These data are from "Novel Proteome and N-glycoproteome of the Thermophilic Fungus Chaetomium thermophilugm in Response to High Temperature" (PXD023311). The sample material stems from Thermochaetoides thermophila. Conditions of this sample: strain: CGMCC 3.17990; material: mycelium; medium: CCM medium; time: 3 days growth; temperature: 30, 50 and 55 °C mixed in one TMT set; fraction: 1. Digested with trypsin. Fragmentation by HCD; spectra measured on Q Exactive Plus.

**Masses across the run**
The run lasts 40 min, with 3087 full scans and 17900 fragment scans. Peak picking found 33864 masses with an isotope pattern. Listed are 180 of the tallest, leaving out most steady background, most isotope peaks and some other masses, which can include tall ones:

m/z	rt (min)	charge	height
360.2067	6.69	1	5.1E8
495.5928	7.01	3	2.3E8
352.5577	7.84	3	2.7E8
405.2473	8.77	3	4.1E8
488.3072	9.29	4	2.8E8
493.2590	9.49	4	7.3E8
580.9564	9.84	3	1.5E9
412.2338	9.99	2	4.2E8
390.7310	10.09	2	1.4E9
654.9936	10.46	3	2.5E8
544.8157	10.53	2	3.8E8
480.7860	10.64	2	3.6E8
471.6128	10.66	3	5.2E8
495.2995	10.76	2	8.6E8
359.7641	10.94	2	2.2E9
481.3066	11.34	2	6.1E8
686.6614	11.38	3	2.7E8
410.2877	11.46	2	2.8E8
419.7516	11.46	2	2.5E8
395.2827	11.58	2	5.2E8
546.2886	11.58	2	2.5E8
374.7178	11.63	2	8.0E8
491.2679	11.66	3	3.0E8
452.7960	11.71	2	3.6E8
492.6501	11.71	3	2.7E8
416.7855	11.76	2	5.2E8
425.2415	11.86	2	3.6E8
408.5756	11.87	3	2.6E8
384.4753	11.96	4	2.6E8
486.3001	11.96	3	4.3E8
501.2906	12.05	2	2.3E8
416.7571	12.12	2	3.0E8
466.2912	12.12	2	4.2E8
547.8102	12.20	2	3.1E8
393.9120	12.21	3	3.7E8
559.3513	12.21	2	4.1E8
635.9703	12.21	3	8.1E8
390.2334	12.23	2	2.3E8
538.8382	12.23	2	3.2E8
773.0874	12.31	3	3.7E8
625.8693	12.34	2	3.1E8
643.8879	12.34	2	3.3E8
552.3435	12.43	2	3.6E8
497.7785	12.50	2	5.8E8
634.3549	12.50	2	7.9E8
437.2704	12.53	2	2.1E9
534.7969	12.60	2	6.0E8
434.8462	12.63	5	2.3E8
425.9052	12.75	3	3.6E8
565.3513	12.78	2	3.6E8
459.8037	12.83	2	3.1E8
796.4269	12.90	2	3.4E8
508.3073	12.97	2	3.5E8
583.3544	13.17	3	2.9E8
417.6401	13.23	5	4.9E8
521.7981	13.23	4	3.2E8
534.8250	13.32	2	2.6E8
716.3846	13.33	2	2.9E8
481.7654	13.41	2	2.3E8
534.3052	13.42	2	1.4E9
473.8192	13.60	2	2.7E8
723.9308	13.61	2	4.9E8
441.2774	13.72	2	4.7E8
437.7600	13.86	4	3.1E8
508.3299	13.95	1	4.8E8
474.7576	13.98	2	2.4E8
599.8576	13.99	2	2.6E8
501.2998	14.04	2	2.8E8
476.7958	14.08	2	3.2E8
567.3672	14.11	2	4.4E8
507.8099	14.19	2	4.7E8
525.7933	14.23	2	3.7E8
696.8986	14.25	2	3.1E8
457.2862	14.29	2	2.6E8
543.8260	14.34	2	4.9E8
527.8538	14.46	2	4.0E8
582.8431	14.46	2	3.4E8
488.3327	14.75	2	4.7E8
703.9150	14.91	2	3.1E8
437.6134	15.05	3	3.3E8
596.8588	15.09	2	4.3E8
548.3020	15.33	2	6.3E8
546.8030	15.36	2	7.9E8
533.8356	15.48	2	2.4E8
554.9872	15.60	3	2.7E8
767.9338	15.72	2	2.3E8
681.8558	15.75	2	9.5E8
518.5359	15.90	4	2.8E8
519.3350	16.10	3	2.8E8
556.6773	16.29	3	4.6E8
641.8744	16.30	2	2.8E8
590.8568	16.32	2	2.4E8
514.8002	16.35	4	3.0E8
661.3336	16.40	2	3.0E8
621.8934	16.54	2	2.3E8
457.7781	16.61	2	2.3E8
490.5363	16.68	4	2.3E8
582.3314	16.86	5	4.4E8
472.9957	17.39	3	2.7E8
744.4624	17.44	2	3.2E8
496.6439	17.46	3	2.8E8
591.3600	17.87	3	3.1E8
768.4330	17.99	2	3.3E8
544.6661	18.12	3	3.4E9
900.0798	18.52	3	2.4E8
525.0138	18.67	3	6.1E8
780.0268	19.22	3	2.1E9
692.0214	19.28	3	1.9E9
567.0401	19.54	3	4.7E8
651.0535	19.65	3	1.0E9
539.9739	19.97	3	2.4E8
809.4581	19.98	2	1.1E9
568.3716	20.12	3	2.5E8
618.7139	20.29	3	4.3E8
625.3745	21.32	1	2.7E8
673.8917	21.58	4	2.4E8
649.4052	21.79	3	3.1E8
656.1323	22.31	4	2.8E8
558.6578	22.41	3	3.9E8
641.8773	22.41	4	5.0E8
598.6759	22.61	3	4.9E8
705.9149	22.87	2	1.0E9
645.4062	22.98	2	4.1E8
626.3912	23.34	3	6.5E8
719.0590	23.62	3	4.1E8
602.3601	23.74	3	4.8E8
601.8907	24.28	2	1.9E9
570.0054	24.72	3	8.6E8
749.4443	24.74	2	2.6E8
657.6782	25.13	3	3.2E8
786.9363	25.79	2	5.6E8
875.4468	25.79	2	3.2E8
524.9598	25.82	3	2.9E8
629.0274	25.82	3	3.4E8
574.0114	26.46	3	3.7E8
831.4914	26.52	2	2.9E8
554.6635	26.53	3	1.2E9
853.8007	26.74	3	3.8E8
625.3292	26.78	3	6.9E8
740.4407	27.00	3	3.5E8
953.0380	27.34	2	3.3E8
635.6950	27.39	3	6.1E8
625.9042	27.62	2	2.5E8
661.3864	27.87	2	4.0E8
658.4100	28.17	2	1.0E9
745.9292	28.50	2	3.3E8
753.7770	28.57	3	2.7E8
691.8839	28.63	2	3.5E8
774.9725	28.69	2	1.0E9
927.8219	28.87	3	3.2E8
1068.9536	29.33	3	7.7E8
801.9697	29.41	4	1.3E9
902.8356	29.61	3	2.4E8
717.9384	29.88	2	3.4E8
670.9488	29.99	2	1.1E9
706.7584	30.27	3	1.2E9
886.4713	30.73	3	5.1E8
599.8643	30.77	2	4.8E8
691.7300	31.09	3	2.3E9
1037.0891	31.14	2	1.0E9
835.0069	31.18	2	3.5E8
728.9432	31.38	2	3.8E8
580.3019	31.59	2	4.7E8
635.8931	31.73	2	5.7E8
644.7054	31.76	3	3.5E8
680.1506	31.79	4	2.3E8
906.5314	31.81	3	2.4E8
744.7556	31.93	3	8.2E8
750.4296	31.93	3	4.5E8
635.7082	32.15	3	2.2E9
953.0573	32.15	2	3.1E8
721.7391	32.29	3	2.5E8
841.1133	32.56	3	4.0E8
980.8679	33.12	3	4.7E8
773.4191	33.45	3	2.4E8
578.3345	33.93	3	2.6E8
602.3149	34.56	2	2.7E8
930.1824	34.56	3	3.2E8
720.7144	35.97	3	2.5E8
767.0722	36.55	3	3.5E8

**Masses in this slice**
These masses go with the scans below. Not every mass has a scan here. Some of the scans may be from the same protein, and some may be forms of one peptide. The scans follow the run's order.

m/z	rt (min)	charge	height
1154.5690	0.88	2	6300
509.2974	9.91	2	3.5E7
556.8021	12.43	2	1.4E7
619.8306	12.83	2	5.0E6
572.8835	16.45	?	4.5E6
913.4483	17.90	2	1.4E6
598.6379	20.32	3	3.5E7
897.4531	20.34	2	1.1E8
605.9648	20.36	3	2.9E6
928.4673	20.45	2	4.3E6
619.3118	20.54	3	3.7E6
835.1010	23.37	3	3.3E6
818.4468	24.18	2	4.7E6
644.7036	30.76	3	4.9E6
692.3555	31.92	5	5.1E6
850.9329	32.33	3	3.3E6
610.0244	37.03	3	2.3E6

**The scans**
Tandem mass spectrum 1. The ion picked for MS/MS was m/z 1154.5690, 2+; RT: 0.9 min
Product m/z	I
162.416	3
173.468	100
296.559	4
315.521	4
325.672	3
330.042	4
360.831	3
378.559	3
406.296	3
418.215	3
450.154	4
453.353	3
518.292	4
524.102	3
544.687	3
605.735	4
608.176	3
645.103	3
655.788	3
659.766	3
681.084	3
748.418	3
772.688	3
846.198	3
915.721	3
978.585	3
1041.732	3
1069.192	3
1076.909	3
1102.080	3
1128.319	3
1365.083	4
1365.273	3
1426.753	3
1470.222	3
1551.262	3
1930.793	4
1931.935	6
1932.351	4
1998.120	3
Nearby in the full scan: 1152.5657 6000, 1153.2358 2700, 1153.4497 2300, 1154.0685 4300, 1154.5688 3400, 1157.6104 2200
Peak identities: no ion series assigned
Interpretation: not identified

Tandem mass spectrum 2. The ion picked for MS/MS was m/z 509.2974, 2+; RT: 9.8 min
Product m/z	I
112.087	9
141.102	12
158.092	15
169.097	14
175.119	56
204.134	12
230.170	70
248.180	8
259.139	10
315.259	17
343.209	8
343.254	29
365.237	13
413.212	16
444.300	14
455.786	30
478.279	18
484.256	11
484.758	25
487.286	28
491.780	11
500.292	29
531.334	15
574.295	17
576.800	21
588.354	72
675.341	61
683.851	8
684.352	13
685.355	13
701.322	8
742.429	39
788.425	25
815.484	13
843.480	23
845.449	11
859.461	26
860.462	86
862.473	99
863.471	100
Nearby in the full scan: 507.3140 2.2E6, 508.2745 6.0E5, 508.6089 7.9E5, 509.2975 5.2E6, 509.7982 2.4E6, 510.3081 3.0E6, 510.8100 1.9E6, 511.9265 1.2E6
Peak identities: 175.12 = y1 +R; 574.30 = y6; 675.34 = y7 +T; 343.25 = b1 +[TMT6plex]-L; 444.30 = b2 +T; 531.33 = b3 +S; 588.35 = b4 +G; 742.43 = b6 +PG; 843.48 = b7 +T; 158.09 = y1-17; 259.14 = y2-17; 413.21 = y4-17; 315.26 = a1; 815.48 = a7; 500.29 = prec-18^2+; 112.09 = imm(R-17); 230.17 = whole tag
Interpretation: [TMT6plex]-LTSGPGTR
Match confidence: secure
Protein: Large ribosomal subunit protein mL40 (CTHT_0031280, G0S4K0, Chaetomium thermophilum)

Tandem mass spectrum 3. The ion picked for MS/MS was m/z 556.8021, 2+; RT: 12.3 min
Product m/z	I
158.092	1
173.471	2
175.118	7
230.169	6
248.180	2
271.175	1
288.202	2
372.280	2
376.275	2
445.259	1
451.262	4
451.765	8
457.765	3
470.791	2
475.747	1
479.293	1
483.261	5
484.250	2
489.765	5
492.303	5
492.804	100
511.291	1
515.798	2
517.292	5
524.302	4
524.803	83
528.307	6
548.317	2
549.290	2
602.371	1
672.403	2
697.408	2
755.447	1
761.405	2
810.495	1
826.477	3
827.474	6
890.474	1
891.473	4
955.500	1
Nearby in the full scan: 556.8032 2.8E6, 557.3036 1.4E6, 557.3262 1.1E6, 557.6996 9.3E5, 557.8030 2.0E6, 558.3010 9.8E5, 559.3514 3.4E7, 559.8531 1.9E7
Peak identities: 175.12 = y1 +R; 288.20 = y2 +L; 158.09 = y1-17; 271.18 = y2-17; 672.40 = y6-64; 761.41 = b5-64; 524.80 = prec-64^2+; 230.17 = whole tag
Interpretation: [TMT6plex]-M[Oxidation]LM[Oxidation]STLR
Match confidence: probable
Protein: Branched-chain-amino-acid aminotransferase (CTHT_0062930, G0SE93, Chaetomium thermophilum)

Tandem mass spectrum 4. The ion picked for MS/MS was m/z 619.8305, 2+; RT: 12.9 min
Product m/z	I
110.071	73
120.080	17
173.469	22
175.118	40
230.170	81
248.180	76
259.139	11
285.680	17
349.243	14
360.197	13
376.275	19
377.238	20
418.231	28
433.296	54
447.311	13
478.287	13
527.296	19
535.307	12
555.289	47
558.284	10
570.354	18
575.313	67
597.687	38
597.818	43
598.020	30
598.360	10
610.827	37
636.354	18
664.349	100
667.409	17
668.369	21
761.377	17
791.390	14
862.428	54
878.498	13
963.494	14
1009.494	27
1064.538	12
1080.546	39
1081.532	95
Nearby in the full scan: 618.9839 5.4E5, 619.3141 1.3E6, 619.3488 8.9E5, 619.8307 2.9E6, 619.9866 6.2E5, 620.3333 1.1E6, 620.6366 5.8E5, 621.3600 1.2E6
Peak identities: 175.12 = y1 +R; 575.31 = y5; 761.38 = y7 +GE; 862.43 = y8 +T; 377.24 = b1 +[TMT6plex]-F; 478.29 = b2 +T; 535.31 = b3 +G; 664.35 = b4 +E; 963.49 = b7 +PTT; 1064.54 = b8 +T; 259.14 = y2-17; 558.28 = y5-17; 349.24 = a1; 636.35 = a4; 610.83 = prec-18^2+; 120.08 = imm(F); 230.17 = whole tag
Interpretation: [TMT6plex]-FTGEPTTTR
Match confidence: secure
Protein: Pumilio domain-containing protein (CTHT_0002090, G0RZ87, Chaetomium thermophilum)

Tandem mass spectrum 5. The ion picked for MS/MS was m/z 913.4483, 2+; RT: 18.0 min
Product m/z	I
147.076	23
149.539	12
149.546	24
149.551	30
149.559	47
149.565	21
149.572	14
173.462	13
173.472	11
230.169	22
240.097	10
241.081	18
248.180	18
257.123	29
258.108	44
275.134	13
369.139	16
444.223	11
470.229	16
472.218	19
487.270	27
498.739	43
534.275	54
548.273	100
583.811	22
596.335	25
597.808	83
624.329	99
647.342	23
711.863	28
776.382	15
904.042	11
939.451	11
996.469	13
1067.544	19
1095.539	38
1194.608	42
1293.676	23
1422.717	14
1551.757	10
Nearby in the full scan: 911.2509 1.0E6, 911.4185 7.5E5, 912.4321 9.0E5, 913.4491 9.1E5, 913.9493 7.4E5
Peak identities: 147.08 = y1 +Q; 275.13 = y2 +Q; 487.27 = b2 +[TMT6plex]-EQ; 624.33 = b3 +H; 939.45 = b5 +PW[Dioxidation]; 996.47 = b6 +G; 498.74 = b6^2+; 1095.54 = b7 +V; 548.27 = b7^2+; 1194.61 = b8 +V; 597.81 = b8^2+; 1293.68 = b9 +V; 647.34 = b9^2+; 1422.72 = b10 +E; 711.86 = b10^2+; 1551.76 = b11 +E; 776.38 = b11^2+; 257.12 = y2-18; 258.11 = y2-17; 596.34 = a3; 1067.54 = a7; 472.22 = int. PW[Dioxidation]GV; 230.17 = whole tag
Interpretation: [TMT6plex]-EQHPW[Dioxidation]GVVVEEQQ
Match confidence: probable
Protein: Branched-chain-amino-acid aminotransferase (CTHT_0062930, G0SE93, Chaetomium thermophilum)

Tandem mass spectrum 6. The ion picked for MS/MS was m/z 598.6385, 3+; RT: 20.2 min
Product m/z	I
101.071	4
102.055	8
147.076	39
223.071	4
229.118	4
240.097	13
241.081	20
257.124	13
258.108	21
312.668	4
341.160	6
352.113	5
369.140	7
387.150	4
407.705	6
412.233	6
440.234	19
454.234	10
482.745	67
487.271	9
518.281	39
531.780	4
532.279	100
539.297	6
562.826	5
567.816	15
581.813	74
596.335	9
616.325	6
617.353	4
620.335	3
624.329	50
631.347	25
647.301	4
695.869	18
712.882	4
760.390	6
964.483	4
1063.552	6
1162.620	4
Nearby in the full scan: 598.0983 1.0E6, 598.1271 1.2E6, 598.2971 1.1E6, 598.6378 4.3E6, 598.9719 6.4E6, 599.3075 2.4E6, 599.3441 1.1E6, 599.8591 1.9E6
Against scan 5, this peptide measures about 31.99 Da lighter. Shared peaks include scan 5's b2, b3 and y1. Moved by the same mass, divided by the ion's charge: that scan's b6 to 964.48, b6^2+ to 482.75, b7 to 1063.55, b7^2+ to 532.28, b8 to 1162.62.
Peak identities: 147.08 = y1 +Q; 487.27 = b2 +[TMT6plex]-EQ; 624.33 = b3 +H; 312.67 = b3^2+; 454.23 = b5^2+ +PW; 964.48 = b6 +G; 482.75 = b6^2+; 1063.55 = b7 +V; 532.28 = b7^2+; 1162.62 = b8 +V; 581.81 = b8^2+; 631.35 = b9^2+ +V; 695.87 = b10^2+ +E; 760.39 = b11^2+ +E; 257.12 = y2-18; 258.11 = y2-17; 387.15 = y3-17; 596.34 = a3; 229.12 = int. VE; 341.16 = int. PWG; 539.30 = int. PWGVV; 101.07 = imm(Q); 102.06 = imm(E)
Interpretation: [TMT6plex]-EQHPWGVVVEEQQ
Match confidence: secure
Protein: Branched-chain-amino-acid aminotransferase (CTHT_0062930, G0SE93, Chaetomium thermophilum)

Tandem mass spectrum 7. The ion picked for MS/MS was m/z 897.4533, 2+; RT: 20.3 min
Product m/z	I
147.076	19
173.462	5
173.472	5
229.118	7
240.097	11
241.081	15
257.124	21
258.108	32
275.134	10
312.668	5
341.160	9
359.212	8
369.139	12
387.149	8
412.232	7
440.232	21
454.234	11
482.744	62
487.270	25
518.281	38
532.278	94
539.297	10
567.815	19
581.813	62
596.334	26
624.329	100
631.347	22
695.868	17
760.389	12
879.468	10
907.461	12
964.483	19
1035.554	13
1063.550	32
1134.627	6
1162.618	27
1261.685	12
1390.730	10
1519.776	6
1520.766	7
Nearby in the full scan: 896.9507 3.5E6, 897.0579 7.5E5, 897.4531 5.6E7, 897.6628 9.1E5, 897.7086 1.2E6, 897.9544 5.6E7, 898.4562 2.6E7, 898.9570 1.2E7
Same neutral mass as scan 6, in a different charge state and at about the same time. Recurring here: that scan's b7, b7^2+, b8, b8^2+, b9^2+, b10^2+, b11^2+ and y1.
Peak identities: 147.08 = y1 +Q; 275.13 = y2 +Q; 359.21 = b1 +[TMT6plex]-E; 487.27 = b2 +Q; 624.33 = b3 +H; 907.46 = b5 +PW; 964.48 = b6 +G; 482.74 = b6^2+; 1063.55 = b7 +V; 532.28 = b7^2+; 1162.62 = b8 +V; 581.81 = b8^2+; 1261.69 = b9 +V; 631.35 = b9^2+; 1390.73 = b10 +E; 695.87 = b10^2+; 1519.78 = b11 +E; 760.39 = b11^2+; 257.12 = y2-18; 258.11 = y2-17; 387.15 = y3-17; 596.33 = a3; 879.47 = a5; 1035.55 = a7; 1134.63 = a8; 229.12 = int. VE; 341.16 = int. PWG; 539.30 = int. PWGVV; 1520.77 = b11 isotope
Interpretation: [TMT6plex]-EQHPWGVVVEEQQ
Match confidence: secure
Protein: Branched-chain-amino-acid aminotransferase (CTHT_0062930, G0SE93, Chaetomium thermophilum)

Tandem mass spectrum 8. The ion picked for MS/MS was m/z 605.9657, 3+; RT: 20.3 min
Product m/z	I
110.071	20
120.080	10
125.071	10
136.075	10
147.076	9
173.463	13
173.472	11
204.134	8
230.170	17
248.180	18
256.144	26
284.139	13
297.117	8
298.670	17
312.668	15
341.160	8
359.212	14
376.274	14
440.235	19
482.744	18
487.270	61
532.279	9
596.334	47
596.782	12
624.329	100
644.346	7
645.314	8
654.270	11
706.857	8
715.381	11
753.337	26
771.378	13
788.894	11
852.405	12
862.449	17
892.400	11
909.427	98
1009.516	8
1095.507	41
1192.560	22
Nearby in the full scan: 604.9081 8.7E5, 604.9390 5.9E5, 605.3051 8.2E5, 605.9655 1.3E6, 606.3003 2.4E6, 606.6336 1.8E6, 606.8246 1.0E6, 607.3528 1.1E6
Against scan 6, the neutral mass is about 21.98 Da heavier. The peaks in common include that scan's b2, b3, b3^2+, b6^2+, b7^2+ and y1. Moved by the same mass, divided by the ion's charge: that scan's b11^2+ to 771.38.
Peak identities: 147.08 = y1 +Q; 654.27 = y5; 753.34 = y6 +V; 852.41 = y7 +V; 909.43 = y8 +G; 1095.51 = y9 +W; 1192.56 = y10 +P; 359.21 = b1 +[TMT6plex]-E; 487.27 = b2 +Q; 624.33 = b3 +H; 312.67 = b3^2+; 482.74 = b6^2+ +PWG; 532.28 = b7^2+ +V; 771.38 = b11^2+; 892.40 = y8-17; 596.33 = a3; 256.14 = int. PW-28; 284.14 = int. PW; 341.16 = int. PWG; 110.07 = imm(H); 230.17 = whole tag
Interpretation: [TMT6plex]-EQHPWGVVVEEQQ with a sodium ion in place of a proton (+21.982 Da); the site is not settled
Match confidence: probable
Protein: Branched-chain-amino-acid aminotransferase (CTHT_0062930, G0SE93, Chaetomium thermophilum)

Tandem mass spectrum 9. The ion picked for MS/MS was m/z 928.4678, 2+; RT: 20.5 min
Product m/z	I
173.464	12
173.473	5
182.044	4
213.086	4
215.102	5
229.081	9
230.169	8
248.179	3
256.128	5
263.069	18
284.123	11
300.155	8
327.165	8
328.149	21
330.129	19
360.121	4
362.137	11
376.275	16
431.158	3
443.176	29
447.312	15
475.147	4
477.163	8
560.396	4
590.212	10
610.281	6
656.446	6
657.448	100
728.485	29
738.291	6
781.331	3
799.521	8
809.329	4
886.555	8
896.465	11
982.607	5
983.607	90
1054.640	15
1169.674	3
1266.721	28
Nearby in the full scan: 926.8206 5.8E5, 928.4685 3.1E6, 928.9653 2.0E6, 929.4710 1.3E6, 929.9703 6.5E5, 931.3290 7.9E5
Peak identities: 376.28 = y1 +K[TMT6plex]; 447.31 = y2 +A; 560.40 = y3 +L; 657.45 = y4 +P; 728.49 = y5 +A; 799.52 = y6 +A; 886.56 = y7 +S; 983.61 = y8 +P; 1054.64 = y9 +A; 1169.67 = y10 +D; 1266.72 = y11 +P; 229.08 = b2 +[Acetyl]-AD; 328.15 = b3 +V; 443.18 = b4 +D; 590.21 = b5 +M[Oxidation]; 738.29 = b7-64; 809.33 = b8-64; 300.16 = a3; 896.47 = prec-64^2+; 213.09 = int. PD; 215.10 = int. DV; 256.13 = int. APS; 263.07 = int. DM[Oxidation]; 284.12 = int. PDA; 327.17 = int. APSA; 330.13 = int. DVD; 360.12 = int. DM[Oxidation]P; 362.14 = int. VDM[Oxidation]; 431.16 = int. M[Oxidation]PDA; 475.15 = int. DM[Oxidation]PD; 477.16 = int. DVDM[Oxidation]; 230.17 = whole tag
Interpretation: [Acetyl]-ADVDM[Oxidation]PDAPSAAPLAK[TMT6plex]
Match confidence: secure
Protein: Zinc finger RING-H2-type domain-containing protein (CTHT_0023610, G0S503, Chaetomium thermophilum)

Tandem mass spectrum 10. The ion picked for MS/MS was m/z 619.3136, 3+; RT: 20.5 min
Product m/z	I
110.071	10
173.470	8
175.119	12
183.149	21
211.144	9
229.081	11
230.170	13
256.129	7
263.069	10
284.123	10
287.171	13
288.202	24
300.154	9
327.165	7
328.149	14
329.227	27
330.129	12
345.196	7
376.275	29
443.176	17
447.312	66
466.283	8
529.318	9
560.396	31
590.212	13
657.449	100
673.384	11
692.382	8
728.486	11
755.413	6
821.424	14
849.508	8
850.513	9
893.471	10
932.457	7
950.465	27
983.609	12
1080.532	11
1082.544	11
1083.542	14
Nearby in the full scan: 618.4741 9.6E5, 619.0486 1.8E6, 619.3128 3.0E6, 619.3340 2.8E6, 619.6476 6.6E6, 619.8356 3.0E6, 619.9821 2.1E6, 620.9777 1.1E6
The same neutral mass as scan 9, at another charge and at about the same time. The peaks in common include that scan's b4, b5, y1, y2, y3, y4, y5 and y8.
Peak identities: 376.28 = y1 +K[TMT6plex]; 447.31 = y2 +A; 560.40 = y3 +L; 657.45 = y4 +P; 329.23 = y4^2+; 728.49 = y5 +A; 983.61 = y8 +PSA; 229.08 = b2 +[Acetyl]-AD; 328.15 = b3 +V; 443.18 = b4 +D; 590.21 = b5 +M[Oxidation]; 300.15 = a3; 183.15 = int. PL-28; 211.14 = int. PL; 256.13 = int. APS; 263.07 = int. DM[Oxidation]; 284.12 = int. PDA; 327.17 = int. APSA; 330.13 = int. DVD; 230.17 = whole tag
Interpretation: [Acetyl]-ADVDM[Oxidation]PDAPSAAPLAK[TMT6plex]
Match confidence: secure
Protein: Zinc finger RING-H2-type domain-containing protein (CTHT_0023610, G0S503, Chaetomium thermophilum)

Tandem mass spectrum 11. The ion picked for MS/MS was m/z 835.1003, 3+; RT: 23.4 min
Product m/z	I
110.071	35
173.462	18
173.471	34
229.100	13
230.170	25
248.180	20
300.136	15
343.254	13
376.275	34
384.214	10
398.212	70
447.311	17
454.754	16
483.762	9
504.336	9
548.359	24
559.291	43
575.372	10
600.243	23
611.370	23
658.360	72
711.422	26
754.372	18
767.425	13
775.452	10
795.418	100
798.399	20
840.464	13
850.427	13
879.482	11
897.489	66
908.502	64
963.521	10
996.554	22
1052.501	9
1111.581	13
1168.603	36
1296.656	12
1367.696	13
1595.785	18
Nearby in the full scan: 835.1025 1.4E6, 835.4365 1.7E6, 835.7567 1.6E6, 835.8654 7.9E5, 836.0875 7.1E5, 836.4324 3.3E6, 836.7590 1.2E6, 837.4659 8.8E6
Peak identities: 376.28 = y1 +K[TMT6plex]; 447.31 = y2 +A; 548.36 = y3 +T; 711.42 = y4 +Y; 840.46 = y5 +E; 897.49 = y6 +G; 996.55 = y7 +V; 1111.58 = y8 +D; 1168.60 = y9 +G; 1296.66 = y10 +Q; 1367.70 = y11 +A; 1595.79 = y13 +PM; 798.40 = y13^2+; 559.29 = b3 +[TMT6plex]-DVD; 658.36 = b4 +V; 795.42 = b5 +H; 398.21 = b5^2+; 908.50 = b6 +I; 454.75 = b6^2+; 754.37 = b12^2+; 879.48 = y6-18; 767.43 = a5; 229.10 = int. PM; 300.14 = int. PMA; 600.24 = int. PMAQGD; 110.07 = imm(H); 230.17 = whole tag
Interpretation: [TMT6plex]-DVDVHIPMAQGDVGEYTAK[TMT6plex]
Match confidence: secure
Protein: Branched-chain-amino-acid aminotransferase (CTHT_0062930, G0SE93, Chaetomium thermophilum)

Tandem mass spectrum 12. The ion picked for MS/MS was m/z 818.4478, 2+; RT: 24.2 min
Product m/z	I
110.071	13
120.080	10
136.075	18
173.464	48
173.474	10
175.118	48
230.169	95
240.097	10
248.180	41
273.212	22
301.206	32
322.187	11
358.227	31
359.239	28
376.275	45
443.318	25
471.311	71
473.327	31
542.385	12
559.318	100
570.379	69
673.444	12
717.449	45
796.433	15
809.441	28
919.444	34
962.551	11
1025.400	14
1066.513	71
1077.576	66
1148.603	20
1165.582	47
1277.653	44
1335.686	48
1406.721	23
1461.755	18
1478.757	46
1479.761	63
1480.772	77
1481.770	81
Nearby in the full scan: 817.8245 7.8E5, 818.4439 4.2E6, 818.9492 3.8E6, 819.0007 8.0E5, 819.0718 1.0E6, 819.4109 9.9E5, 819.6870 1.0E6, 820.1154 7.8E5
Peak identities: 175.12 = y1 +R; 359.24 = y3 +LA; 559.32 = y5 +AE; 919.44 = y9; 1066.51 = y10 +F; 1165.58 = y11 +V; 1335.69 = y13 +GL; 301.21 = b1 +[TMT6plex]-A; 358.23 = b2 +G; 471.31 = b3 +L; 570.38 = b4 +V; 717.45 = b5 +F; 962.55 = b8 +TGS; 1077.58 = b9 +D; 1148.60 = b10 +A; 1277.65 = b11 +E; 273.21 = a1; 443.32 = a3; 542.39 = a4; 809.44 = prec-18^2+; 120.08 = imm(F); 230.17 = whole tag
Interpretation: [TMT6plex]-AGLVFTGSDAELAR
Match confidence: secure
Protein: Histone deacetylase (CTHT_0004840, G0RXZ5, Chaetomium thermophilum)

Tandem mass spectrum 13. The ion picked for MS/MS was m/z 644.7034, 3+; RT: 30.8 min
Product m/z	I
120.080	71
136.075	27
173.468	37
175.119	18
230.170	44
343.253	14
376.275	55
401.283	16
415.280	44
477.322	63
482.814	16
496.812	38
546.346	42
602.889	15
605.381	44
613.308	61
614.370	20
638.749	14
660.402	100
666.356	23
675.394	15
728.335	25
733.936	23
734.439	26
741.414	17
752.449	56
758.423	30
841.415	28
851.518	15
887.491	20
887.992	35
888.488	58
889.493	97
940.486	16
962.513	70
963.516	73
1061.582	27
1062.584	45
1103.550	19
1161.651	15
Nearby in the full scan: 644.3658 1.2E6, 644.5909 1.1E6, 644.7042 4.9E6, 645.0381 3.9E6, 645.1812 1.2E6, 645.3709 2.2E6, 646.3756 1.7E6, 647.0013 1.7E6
Peak identities: 175.12 = y1 +R; 613.31 = y5; 728.34 = y6 +D; 841.42 = y7 +I; 940.49 = y8 +V; 1103.55 = y9 +Y; 415.28 = b3^2+ +[TMT6plex]-K[TMT6plex]IE; 496.81 = b4^2+ +Y; 546.35 = b5^2+ +V; 602.89 = b6^2+ +I; 660.40 = b7^2+ +D; 733.94 = b8^2+ +F; 120.08 = imm(F); 136.08 = imm(Y); 230.17 = whole tag; 734.44 = b8^2+ isotope
Interpretation: [TMT6plex]-K[TMT6plex]IEYVIDFYAGR
Match confidence: secure
Protein: Putative holocytochrome-c1 synthase (CTHT_0020930_2, P9WES7, Chaetomium thermophilum)

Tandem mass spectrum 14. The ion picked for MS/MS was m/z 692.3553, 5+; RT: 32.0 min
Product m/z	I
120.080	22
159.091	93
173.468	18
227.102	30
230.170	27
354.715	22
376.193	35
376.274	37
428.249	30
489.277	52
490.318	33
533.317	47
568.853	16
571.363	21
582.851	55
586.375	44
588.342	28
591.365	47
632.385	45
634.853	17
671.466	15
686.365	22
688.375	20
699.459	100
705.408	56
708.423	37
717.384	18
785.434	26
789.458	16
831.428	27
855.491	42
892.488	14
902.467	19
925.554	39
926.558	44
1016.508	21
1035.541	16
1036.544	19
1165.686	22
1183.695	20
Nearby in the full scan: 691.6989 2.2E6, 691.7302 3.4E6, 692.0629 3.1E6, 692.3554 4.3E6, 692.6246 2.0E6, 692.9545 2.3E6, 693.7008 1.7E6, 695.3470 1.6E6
Peak identities: no ion series assigned
Interpretation: unassigned
Seems to contain ions of: [TMT6plex]-LVGSIPELGSWNTNK[TMT6plex], 3+, precursor 691.73. Ions: 376.27 = y1; 490.32 = y2; 586.38 = b4; 591.37 = y3; 699.46 = b5; 705.41 = y4; 925.55 = b7; 1035.54 = y7

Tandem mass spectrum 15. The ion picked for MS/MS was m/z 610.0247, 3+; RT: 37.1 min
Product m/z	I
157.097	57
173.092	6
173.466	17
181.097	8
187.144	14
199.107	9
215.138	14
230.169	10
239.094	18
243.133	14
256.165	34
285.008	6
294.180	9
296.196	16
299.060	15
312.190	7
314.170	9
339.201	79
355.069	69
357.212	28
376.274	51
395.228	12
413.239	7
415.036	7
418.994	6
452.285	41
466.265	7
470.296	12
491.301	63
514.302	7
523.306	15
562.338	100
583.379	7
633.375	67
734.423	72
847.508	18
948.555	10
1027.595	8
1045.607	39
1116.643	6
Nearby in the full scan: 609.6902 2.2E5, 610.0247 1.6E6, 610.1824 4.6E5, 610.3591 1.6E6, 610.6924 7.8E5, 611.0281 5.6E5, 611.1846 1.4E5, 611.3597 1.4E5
Peak identities: no ion series assigned
Interpretation: unidentified

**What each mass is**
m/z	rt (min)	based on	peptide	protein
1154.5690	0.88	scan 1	no label	-
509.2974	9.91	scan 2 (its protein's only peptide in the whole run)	[TMT6plex]-LTSGPGTR	Large ribosomal subunit protein mL40 (G0S4K0) (rests on one peptide)
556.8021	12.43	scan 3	[TMT6plex]-M[Oxidation]LM[Oxidation]STLR	Branched-chain-amino-acid aminotransferase (G0SE93)
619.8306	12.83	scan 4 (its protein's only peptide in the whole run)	[TMT6plex]-FTGEPTTTR	Pumilio domain-containing protein (G0RZ87) (rests on one peptide)
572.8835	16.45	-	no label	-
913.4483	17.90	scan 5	[TMT6plex]-EQHPW[Dioxidation]GVVVEEQQ	Branched-chain-amino-acid aminotransferase (G0SE93)
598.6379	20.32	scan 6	[TMT6plex]-EQHPWGVVVEEQQ	Branched-chain-amino-acid aminotransferase (G0SE93)
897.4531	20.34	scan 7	[TMT6plex]-EQHPWGVVVEEQQ	Branched-chain-amino-acid aminotransferase (G0SE93)
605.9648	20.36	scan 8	[TMT6plex]-EQHPWGVVVEEQQ with a sodium ion in place of a proton (+21.982 Da); the site is not settled	Branched-chain-amino-acid aminotransferase (G0SE93)
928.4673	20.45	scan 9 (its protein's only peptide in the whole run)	[Acetyl]-ADVDM[Oxidation]PDAPSAAPLAK[TMT6plex]	Zinc finger RING-H2-type domain-containing protein (G0S503) (rests on one peptide)
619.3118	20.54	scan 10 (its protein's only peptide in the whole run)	[Acetyl]-ADVDM[Oxidation]PDAPSAAPLAK[TMT6plex]	Zinc finger RING-H2-type domain-containing protein (G0S503) (rests on one peptide)
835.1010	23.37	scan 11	[TMT6plex]-DVDVHIPMAQGDVGEYTAK[TMT6plex]	Branched-chain-amino-acid aminotransferase (G0SE93)
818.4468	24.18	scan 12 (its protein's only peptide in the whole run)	[TMT6plex]-AGLVFTGSDAELAR	Histone deacetylase (G0RXZ5) (rests on one peptide)
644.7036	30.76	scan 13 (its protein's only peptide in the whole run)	[TMT6plex]-K[TMT6plex]IEYVIDFYAGR	CTHT_0020930_2 (rests on one peptide)
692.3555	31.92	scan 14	no label	-
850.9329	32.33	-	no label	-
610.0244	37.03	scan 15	no label	-

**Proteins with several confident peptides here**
- Scans 3, 5, 6, 7, 8 and 11: 3 peptides of Branched-chain-amino-acid aminotransferase (CTHT_0062930, G0SE93, Chaetomium thermophilum). These scans cover residues 141-147, 372-390 and 403-415 of its 415 residues.